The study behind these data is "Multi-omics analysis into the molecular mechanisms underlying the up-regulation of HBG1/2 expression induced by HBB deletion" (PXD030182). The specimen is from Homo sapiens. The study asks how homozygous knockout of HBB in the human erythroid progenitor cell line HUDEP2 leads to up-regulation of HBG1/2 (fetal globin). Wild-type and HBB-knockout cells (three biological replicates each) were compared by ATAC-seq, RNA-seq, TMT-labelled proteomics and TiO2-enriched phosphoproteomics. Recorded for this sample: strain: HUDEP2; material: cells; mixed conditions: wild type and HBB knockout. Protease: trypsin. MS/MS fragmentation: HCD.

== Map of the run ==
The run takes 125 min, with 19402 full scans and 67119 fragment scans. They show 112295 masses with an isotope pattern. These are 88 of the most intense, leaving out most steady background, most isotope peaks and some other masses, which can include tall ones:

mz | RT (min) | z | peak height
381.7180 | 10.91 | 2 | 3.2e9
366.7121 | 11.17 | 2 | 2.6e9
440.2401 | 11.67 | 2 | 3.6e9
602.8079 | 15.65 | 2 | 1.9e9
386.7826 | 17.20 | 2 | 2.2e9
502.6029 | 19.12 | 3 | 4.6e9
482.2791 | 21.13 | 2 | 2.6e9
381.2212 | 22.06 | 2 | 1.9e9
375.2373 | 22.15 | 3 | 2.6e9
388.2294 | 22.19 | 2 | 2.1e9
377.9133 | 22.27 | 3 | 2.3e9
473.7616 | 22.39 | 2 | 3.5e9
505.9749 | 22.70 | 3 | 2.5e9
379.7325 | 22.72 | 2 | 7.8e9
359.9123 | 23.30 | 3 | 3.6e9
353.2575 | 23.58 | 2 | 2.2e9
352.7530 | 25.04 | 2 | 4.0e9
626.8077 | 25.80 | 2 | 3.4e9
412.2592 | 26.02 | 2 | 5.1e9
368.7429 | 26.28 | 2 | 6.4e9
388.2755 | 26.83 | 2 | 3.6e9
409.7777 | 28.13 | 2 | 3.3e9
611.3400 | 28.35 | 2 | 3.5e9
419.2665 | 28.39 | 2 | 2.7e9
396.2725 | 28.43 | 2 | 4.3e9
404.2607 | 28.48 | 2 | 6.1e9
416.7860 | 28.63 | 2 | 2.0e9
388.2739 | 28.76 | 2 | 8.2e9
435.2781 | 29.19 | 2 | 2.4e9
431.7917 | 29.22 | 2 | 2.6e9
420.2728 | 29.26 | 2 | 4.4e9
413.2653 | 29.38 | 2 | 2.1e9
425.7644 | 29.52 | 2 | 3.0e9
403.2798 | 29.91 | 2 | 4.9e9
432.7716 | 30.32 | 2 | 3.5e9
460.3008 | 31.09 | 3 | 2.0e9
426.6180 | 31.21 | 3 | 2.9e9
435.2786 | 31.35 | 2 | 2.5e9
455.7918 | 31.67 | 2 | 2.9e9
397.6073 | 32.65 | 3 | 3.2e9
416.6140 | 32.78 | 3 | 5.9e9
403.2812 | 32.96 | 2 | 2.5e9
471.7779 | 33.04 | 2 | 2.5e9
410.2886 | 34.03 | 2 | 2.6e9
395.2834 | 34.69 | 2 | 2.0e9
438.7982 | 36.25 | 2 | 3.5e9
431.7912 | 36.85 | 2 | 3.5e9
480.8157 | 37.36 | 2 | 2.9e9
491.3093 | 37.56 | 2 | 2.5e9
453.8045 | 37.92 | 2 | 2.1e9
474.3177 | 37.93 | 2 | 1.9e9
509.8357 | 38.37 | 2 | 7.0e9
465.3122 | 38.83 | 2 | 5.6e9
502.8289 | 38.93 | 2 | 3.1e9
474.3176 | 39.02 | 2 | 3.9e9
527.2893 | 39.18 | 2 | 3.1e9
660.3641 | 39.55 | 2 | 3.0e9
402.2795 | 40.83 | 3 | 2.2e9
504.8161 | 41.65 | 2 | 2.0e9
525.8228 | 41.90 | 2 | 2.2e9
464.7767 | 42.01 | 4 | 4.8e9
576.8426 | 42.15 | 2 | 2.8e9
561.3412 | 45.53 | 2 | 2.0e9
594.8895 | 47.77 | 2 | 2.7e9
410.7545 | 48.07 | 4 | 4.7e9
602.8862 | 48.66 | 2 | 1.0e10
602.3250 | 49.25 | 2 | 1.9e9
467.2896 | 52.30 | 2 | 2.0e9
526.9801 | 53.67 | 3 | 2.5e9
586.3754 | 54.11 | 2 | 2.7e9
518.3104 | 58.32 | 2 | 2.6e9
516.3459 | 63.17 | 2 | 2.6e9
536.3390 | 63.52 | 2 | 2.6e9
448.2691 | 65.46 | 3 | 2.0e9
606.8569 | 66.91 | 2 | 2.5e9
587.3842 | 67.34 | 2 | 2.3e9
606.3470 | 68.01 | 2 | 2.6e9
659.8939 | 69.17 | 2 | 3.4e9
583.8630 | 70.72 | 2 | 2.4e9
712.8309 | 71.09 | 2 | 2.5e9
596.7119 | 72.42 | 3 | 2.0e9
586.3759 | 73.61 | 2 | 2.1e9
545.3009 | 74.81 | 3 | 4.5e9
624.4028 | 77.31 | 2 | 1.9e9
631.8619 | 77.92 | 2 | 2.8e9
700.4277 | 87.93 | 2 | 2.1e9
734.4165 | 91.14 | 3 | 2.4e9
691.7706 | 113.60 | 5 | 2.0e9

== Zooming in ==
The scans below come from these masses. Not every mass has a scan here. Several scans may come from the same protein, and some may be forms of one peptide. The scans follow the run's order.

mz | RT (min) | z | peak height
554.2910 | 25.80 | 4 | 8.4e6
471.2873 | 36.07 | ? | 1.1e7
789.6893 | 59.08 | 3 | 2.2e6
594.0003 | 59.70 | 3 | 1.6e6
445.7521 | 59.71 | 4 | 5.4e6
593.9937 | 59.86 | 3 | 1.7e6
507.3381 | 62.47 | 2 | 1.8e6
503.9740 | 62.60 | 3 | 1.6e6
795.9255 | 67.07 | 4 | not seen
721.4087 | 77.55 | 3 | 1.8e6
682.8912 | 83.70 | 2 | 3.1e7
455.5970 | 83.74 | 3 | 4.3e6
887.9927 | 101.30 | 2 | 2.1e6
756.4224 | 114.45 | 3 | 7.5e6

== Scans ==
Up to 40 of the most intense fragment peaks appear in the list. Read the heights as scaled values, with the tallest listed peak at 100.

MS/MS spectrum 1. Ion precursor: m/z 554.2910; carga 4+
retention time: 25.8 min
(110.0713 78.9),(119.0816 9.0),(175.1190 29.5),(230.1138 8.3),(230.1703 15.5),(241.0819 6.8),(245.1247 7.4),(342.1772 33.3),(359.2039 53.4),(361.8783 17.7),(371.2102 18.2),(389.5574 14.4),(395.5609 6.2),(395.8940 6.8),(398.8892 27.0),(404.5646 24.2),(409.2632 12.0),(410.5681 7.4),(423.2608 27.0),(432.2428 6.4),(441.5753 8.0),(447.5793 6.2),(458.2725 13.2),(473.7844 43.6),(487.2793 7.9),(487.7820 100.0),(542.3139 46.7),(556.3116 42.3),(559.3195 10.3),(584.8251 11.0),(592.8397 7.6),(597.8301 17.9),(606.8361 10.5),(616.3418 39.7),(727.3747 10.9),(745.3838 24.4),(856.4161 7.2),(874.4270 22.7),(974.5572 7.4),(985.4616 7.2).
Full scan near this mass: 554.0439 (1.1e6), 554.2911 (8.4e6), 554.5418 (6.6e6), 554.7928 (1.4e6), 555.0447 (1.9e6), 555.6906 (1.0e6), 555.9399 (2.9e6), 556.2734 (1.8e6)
Annotation: 175.1190 [y1 +R] | 359.2039 [y3 +PS] | 458.2725 [y4 +V] | 559.3195 [y5 +T] | 616.3418 [y6 +G] | 745.3838 [y7 +E] | 874.4270 [y8 +E] | 423.2608 [b3++ +(tmt)-EK(tmt)E] | 974.5572 [b4 +E] | 487.7820 [b4++] | 556.3116 [b5++ +H] | 371.2102 [b5+++] | 606.8361 [b6++ +T] | 447.5793 [b7+++ +Q] | 245.1247 [y2-NH3] | 342.1772 [y3-NH3] | 727.3747 [y7-H2O] | 856.4161 [y8-H2O] | 985.4616 [y9-NH3] | 597.8301 [b6-H2O++] | 230.1138 [int TQ] | 110.0713 [H immonium] | 230.1703 [cleaved tag]
Proposed peptide: (tmt)-EK(tmt)EEHTQEEGTVPSR (prob. 0.99)

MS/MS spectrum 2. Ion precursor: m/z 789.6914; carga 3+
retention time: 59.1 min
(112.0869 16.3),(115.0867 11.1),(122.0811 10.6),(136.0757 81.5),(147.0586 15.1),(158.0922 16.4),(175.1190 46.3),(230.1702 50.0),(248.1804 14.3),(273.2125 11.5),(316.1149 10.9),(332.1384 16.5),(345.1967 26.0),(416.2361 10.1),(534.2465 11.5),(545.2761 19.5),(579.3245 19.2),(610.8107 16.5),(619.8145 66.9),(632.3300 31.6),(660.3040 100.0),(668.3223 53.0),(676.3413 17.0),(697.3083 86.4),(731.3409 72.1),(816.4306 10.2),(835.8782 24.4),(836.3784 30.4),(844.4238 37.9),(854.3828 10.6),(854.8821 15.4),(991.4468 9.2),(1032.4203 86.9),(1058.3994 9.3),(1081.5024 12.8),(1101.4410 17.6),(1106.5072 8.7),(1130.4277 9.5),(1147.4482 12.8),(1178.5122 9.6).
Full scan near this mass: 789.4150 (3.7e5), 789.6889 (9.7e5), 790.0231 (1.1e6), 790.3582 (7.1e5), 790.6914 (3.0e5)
Annotation: 175.1190 [y1 +R] | 534.2465 [y4 +GQC[+71.0371]] | 697.3083 [y5 +Y] | 1032.4203 [y8 +GYD] | 1147.4482 [y9 +N[+0.9840]] | 854.3828 [y14++] | 345.1967 [b1 +[+229.1629]-D] | 416.2361 [b2 +A] | 545.2761 [b3 +E] | 660.3040 [b4 +D] | 731.3409 [b5 +A] | 844.4238 [b6 +I] | 610.8107 [b9++ +YGR] | 668.3223 [b10++ +N[+0.9840]] | 835.8782 [b13++ +GYD] | 158.0922 [y1-NH3] | 332.1384 [y2-NH3] | 1130.4277 [y9-NH3] | 816.4306 [a6] | 316.1149 [int AED] | 112.0869 [R-NH3 immonium] | 136.0757 [Y immonium] | 230.1702 [cleaved tag] | 836.3784 [b13++ M+1] | 854.8821 [y14++ M+1]
Proposed peptide: [+229.1629]-DAEDAIYGRN[+0.9840]GYDYGQC[+71.0371]R (prob. 0.90)

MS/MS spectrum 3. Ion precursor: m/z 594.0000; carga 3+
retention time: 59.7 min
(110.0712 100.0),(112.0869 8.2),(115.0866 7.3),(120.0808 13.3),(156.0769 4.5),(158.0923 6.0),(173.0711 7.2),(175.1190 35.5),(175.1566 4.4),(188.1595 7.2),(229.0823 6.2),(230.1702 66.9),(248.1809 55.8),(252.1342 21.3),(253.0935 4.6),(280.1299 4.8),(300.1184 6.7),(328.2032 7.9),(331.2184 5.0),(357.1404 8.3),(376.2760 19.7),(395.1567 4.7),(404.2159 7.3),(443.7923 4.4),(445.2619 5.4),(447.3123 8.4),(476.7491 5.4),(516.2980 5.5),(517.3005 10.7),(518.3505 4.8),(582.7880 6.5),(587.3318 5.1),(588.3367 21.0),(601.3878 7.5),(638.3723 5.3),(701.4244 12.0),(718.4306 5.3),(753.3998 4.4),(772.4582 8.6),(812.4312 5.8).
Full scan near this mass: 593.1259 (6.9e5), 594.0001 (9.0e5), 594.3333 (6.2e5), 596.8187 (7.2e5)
Annotation: 175.1190 [y1 +R] | 331.2184 [y2 +R] | 328.2032 [y5++ +NPL] | 404.2159 [b1 +[+229.1629]-C[+71.0371]] | 517.3005 [b2 +L] | 588.3367 [b3 +A] | 701.4244 [b4 +L] | 772.4582 [b5 +A] | 158.0923 [y1-NH3] | 638.3723 [y5-NH3] | 753.3998 [y6-NH3] | 253.0935 [int HD] | 110.0712 [H immonium] | 112.0869 [R-NH3 immonium] | 230.1702 [cleaved tag]
Proposed peptide: [+229.1629]-C[+71.0371]LALATHDNPLRR (prob. 0.90)

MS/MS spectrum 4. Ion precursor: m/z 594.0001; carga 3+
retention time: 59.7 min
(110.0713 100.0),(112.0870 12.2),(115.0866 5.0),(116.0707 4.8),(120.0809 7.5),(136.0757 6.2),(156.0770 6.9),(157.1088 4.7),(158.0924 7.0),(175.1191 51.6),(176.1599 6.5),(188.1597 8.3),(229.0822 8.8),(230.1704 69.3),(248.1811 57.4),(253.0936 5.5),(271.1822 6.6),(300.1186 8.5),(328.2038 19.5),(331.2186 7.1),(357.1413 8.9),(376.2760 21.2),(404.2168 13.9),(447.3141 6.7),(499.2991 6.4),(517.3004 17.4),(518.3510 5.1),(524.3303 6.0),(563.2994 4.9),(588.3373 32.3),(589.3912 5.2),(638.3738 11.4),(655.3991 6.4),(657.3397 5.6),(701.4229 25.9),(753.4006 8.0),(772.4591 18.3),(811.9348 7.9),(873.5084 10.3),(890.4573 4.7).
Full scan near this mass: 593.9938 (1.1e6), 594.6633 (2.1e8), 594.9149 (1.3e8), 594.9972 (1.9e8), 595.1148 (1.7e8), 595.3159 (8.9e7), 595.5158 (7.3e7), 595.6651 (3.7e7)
Same precursor as scan 3 and at about the same time. Recurring here: scan 3's b1, b2, b3, b4, b5, y1, y2 and y5++.
Annotation: 175.1191 [y1 +R] | 331.2186 [y2 +R] | 271.1822 [y4++ +PL] | 655.3991 [y5 +N] | 328.2038 [y5++] | 404.2168 [b1 +[+229.1629]-C[+71.0371]] | 517.3004 [b2 +L] | 588.3373 [b3 +A] | 701.4229 [b4 +L] | 772.4591 [b5 +A] | 873.5084 [b6 +T] | 563.2994 [b8++ +HD] | 157.1088 [y1-H2O] | 158.0924 [y1-NH3] | 524.3303 [y4-NH3] | 638.3738 [y5-NH3] | 753.4006 [y6-NH3] | 890.4573 [y7-NH3] | 253.0936 [int HD] | 110.0713 [H immonium] | 112.0870 [R-NH3 immonium] | 230.1704 [cleaved tag]
Proposed peptide: [+229.1629]-C[+71.0371]LALATHDNPLRR (prob. 0.90)

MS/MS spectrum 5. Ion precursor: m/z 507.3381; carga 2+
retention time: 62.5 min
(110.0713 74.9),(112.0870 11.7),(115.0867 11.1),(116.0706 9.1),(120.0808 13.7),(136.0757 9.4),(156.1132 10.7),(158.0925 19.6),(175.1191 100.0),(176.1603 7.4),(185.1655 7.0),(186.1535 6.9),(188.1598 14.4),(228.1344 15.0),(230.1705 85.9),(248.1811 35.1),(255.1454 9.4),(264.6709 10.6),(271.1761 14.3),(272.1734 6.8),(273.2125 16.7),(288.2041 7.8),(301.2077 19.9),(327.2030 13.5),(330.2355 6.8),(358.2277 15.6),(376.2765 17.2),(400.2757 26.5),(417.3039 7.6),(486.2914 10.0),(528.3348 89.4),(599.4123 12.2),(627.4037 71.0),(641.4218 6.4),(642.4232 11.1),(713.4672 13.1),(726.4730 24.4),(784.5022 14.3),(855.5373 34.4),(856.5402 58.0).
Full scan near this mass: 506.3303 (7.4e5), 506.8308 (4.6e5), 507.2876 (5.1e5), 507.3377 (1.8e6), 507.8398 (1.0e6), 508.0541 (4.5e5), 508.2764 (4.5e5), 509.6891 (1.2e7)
Annotation: 175.1191 [y1 +R] | 288.2041 [y2 +L] | 713.4672 [y6] | 301.2077 [b1 +(tmt)-A] | 400.2757 [b2 +V] | 528.3348 [b3 +Q] | 627.4037 [b4 +V] | 726.4730 [b5 +V] | 158.0925 [y1-NH3] | 271.1761 [y2-NH3] | 273.2125 [a1] | 599.4123 [a4] | 228.1344 [int VQ] | 327.2030 [int VQV] | 112.0870 [R-NH3 immonium] | 230.1705 [cleaved tag]
Proposed peptide: (tmt)-AVQVVLR (prob. 0.99)

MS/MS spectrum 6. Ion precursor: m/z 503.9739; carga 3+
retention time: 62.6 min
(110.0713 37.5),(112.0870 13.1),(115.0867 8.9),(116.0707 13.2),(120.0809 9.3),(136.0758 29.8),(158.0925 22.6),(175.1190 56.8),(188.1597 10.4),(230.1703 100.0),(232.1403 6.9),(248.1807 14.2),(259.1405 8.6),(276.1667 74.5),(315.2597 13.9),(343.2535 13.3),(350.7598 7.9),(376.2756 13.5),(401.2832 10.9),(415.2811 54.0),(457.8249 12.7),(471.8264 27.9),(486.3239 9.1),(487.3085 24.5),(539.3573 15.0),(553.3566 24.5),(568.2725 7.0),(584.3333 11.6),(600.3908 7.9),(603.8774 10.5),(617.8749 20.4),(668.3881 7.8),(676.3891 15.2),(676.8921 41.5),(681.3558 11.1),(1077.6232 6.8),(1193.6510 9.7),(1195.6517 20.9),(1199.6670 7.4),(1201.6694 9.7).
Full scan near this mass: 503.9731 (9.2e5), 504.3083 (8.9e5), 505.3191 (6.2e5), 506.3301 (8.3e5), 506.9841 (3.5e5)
Annotation: 175.1190 [y1 +R] | 276.1667 [y2 +T] | 568.2725 [y4 +YE] | 681.3558 [y5 +L] | 584.3333 [y7++ +K(tmt)E] | 343.2535 [b1 +(tmt)-I] | 350.7598 [b2++ +K(tmt)] | 415.2811 [b3++ +E] | 471.8264 [b4++ +L] | 553.3566 [b5++ +Y] | 617.8749 [b6++ +E] | 158.0925 [y1-NH3] | 259.1405 [y2-NH3] | 315.2597 [a1] | 487.3085 [int K(tmt)E] | 600.3908 [int K(tmt)EL] | 112.0870 [R-NH3 immonium] | 136.0758 [Y immonium] | 230.1703 [cleaved tag]
Proposed peptide: (tmt)-IK(tmt)ELYETR (prob. 0.99)

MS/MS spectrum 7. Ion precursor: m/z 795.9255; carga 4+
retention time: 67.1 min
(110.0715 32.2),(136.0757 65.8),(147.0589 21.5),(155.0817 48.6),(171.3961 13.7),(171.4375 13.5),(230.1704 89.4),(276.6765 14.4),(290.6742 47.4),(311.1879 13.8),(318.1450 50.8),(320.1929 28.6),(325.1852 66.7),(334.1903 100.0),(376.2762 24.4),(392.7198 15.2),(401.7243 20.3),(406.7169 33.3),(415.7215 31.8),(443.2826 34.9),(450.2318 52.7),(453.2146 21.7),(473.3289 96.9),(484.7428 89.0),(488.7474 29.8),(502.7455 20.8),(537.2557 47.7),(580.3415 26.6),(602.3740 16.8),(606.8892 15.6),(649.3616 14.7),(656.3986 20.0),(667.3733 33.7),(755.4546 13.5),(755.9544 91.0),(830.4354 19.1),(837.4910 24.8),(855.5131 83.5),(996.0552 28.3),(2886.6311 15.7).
Annotation: 376.2762 [y1 +K[+229.1629]] | 473.3289 [y2 +P] | 602.3740 [y3 +E] | 855.5131 [y6 +PGV] | 606.8892 [y7++ +K[+229.1629]] | 755.9544 [y10++ +PSN] | 837.4910 [y11++ +Y] | 996.0552 [y14++ +PGY] | 443.2826 [b2 +[+229.1629]-VN] | 580.3415 [b3 +H] | 290.6742 [b3++] | 667.3733 [b4 +S] | 334.1903 [b4++] | 830.4354 [b5 +Y] | 415.7215 [b5++] | 502.7455 [b6++ +C[+71.0371]] | 649.3616 [b4-H2O] | 325.1852 [b4-H2O++] | 406.7169 [b5-H2O++] | 537.2557 [b7-H2O++] | 155.0817 [int PG] | 318.1450 [int PGY] | 656.3986 [int PSNK[+229.1629]] | 110.0715 [H immonium] | 136.0757 [Y immonium] | 230.1704 [cleaved tag]
Proposed peptide: [+229.1629]-VNHSYC[+71.0371]SVPGYYPSNK[+229.1629]PGVEPK[+229.1629] (prob. 0.90)

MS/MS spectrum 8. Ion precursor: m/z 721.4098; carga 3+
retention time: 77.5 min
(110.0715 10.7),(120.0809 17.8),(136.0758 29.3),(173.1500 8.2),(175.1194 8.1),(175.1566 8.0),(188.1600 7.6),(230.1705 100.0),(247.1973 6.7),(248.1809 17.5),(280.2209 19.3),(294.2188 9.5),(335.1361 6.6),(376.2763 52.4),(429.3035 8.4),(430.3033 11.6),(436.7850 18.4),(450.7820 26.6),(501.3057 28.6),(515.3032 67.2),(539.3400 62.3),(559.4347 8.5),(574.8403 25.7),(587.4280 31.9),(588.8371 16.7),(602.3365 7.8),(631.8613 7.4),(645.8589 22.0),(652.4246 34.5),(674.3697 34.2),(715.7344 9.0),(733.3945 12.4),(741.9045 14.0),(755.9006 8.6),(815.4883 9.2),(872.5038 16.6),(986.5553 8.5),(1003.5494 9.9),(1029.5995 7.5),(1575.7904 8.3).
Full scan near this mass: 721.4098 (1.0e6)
Annotation: 376.2763 [y1 +K(tmt)] | 539.3400 [y2 +Y] | 652.4246 [y3 +L] | 815.4883 [y4 +Y] | 872.5038 [y5 +G] | 986.5553 [y6 +N] | 1575.7904 [y11] | 587.4280 [b1 +(tmt)-K(tmt)] | 294.2188 [b1++] | 450.7820 [b4++ +PSE] | 1029.5995 [b5 +E] | 515.3032 [b5++] | 588.8371 [b6++ +F] | 645.8589 [b7++ +N] | 674.3697 [b8++ +G] | 755.9006 [b9++ +Y] | 559.4347 [a1] | 715.7344 [precursor-NH3+++] | 335.1361 [int NGY] | 120.0809 [F immonium] | 136.0758 [Y immonium] | 230.1705 [cleaved tag]
Proposed peptide: (tmt)-K(tmt)PSEEFNGYLYK(tmt) (prob. 0.99)

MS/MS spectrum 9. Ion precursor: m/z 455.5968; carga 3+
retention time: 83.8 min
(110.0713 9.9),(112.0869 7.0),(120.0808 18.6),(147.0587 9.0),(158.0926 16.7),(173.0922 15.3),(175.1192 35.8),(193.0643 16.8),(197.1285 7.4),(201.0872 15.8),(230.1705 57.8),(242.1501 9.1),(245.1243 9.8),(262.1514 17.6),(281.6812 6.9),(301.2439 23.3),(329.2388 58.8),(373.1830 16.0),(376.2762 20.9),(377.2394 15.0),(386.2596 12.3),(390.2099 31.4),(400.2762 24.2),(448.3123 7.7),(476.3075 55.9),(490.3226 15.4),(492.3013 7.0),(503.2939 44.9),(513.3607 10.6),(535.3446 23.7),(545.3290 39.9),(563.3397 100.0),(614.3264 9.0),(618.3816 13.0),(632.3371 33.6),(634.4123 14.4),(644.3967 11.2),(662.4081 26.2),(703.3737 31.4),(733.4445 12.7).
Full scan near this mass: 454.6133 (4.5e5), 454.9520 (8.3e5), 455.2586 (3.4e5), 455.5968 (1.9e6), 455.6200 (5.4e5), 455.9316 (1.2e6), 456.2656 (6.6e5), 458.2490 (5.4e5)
Annotation: 175.1192 [y1 +R] | 262.1514 [y2 +S] | 390.2099 [y3 +Q] | 503.2939 [y4 +L] | 632.3371 [y5 +E] | 703.3737 [y6 +A] | 329.2388 [b1 +(tmt)-V] | 476.3075 [b2 +F] | 563.3397 [b3 +S] | 662.4081 [b4 +V] | 733.4445 [b5 +A] | 158.0926 [y1-NH3] | 245.1243 [y2-NH3] | 373.1830 [y3-NH3] | 614.3264 [y5-H2O] | 545.3290 [b3-H2O] | 644.3967 [b4-H2O] | 301.2439 [a1] | 448.3123 [a2] | 535.3446 [a3] | 634.4123 [a4] | 173.0922 [int AE-CO] | 201.0872 [int AE] | 242.1501 [int LQ] | 112.0869 [R-NH3 immonium] | 120.0808 [F immonium] | 230.1705 [cleaved tag]
Proposed peptide: (tmt)-VFSVAELQSR (prob. 0.99)

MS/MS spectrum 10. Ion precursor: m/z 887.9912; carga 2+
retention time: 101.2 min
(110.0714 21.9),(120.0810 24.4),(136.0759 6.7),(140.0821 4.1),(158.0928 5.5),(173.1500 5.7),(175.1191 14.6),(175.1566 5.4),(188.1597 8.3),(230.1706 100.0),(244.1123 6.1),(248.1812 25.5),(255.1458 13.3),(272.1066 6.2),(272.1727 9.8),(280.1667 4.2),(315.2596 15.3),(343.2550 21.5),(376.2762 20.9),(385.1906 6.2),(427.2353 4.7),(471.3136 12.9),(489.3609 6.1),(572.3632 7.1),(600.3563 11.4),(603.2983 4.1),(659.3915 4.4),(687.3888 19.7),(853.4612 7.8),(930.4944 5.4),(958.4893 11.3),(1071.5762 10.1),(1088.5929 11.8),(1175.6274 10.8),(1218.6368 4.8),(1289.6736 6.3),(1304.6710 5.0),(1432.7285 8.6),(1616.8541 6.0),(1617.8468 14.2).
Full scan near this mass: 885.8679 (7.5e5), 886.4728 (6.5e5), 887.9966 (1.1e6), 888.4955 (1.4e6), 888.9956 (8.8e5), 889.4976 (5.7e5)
Annotation: 175.1191 [y1 +R] | 272.1727 [y2 +P] | 1088.5929 [y9] | 1175.6274 [y10 +S] | 1304.6710 [y11 +E] | 1432.7285 [y12 +Q] | 343.2550 [b1 +[+229.1629]-L] | 471.3136 [b2 +Q] | 600.3563 [b3 +E] | 687.3888 [b4 +S] | 958.4893 [b6 +PC[+71.0371]] | 1071.5762 [b7 +I] | 1218.6368 [b8 +F] | 1289.6736 [b9 +A] | 158.0928 [y1-NH3] | 255.1458 [y2-NH3] | 315.2596 [a1] | 572.3632 [a3] | 659.3915 [a4] | 930.4944 [a6] | 244.1123 [int PC[+71.0371]-CO] | 272.1066 [int PC[+71.0371]] | 385.1906 [int PC[+71.0371]I] | 603.2983 [int PC[+71.0371]IFA] | 120.0810 [F immonium] | 230.1706 [cleaved tag]
Proposed peptide: [+229.1629]-LQESPC[+71.0371]IFALTPR (prob. 0.90)

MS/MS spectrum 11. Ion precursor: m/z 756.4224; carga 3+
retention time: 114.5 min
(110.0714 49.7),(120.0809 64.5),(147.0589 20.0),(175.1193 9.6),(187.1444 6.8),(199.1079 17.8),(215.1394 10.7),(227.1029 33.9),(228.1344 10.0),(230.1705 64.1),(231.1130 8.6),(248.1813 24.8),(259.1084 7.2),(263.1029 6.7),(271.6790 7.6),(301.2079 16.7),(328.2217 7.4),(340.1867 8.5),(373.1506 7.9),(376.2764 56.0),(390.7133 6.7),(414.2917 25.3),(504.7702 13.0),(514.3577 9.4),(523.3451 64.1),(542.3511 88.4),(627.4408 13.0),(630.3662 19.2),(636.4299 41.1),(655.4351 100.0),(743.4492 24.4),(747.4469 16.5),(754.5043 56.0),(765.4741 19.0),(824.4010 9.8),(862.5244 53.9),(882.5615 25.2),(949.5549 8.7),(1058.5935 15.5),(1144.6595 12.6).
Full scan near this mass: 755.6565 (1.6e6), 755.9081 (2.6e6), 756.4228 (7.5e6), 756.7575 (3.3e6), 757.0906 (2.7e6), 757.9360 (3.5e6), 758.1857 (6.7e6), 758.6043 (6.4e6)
Annotation: 376.2764 [y1 +K[+229.1629]] | 523.3451 [y2 +F] | 636.4299 [y3 +L] | 765.4741 [y4 +E] | 862.5244 [y5 +P] | 949.5549 [y6 +S] | 301.2079 [b1 +[+229.1629]-A] | 414.2917 [b2 +L] | 542.3511 [b3 +Q] | 655.4351 [b4 +L] | 754.5043 [b5 +V] | 882.5615 [b6 +Q] | 1144.6595 [b8 +FD] | 514.3577 [a3] | 627.4408 [a4] | 199.1079 [int PE-CO] | 227.1029 [int PE] | 228.1344 [int VQ] | 263.1029 [int FD] | 340.1867 [int PEL] | 120.0809 [F immonium] | 230.1705 [cleaved tag]
Proposed peptide: [+229.1629]-ALQLVQFDC[+71.0371]SPELFK[+229.1629] (prob. 0.90)

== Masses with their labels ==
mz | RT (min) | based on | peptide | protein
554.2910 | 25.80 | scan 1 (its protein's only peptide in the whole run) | (tmt)-EK(tmt)EEHTQEEGTVPSR | ETV3 (rests on one peptide)
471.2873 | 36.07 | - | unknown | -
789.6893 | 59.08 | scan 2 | [+229.1629]-DAEDAIYGRN[+0.9840]GYDYGQC[+71.0371]R | SRSF9
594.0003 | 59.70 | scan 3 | [+229.1629]-C[+71.0371]LALATHDNPLRR | ATP2A2
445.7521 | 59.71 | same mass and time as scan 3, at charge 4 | [+229.1629]-C[+71.0371]LALATHDNPLRR | ATP2A2
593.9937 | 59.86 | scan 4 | [+229.1629]-C[+71.0371]LALATHDNPLRR | ATP2A2
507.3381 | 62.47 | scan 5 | (tmt)-AVQVVLR | PIAS4
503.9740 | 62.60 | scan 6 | (tmt)-IK(tmt)ELYETR | PIAS4
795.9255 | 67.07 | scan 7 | [+229.1629]-VNHSYC[+71.0371]SVPGYYPSNK[+229.1629]PGVEPK[+229.1629] | PIAS4
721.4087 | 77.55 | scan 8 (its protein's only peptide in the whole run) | (tmt)-K(tmt)PSEEFNGYLYK(tmt) | STARD4 (rests on one peptide)
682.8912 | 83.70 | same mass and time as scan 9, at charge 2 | (tmt)-VFSVAELQSR | TRAPPC5
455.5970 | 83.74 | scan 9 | (tmt)-VFSVAELQSR | TRAPPC5
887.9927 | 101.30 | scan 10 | [+229.1629]-LQESPC[+71.0371]IFALTPR | PIAS4
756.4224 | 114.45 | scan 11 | [+229.1629]-ALQLVQFDC[+71.0371]SPELFK[+229.1629] | PIAS4

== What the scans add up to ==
- Scans 5, 6, 7, 10 and 11: 5 peptides of E3 SUMO-protein ligase PIAS4 (PIAS4, Q8N2W9). These scans cover residues 42-56, 58-65, 159-171, 188-194 and 216-237 of its 510 residues.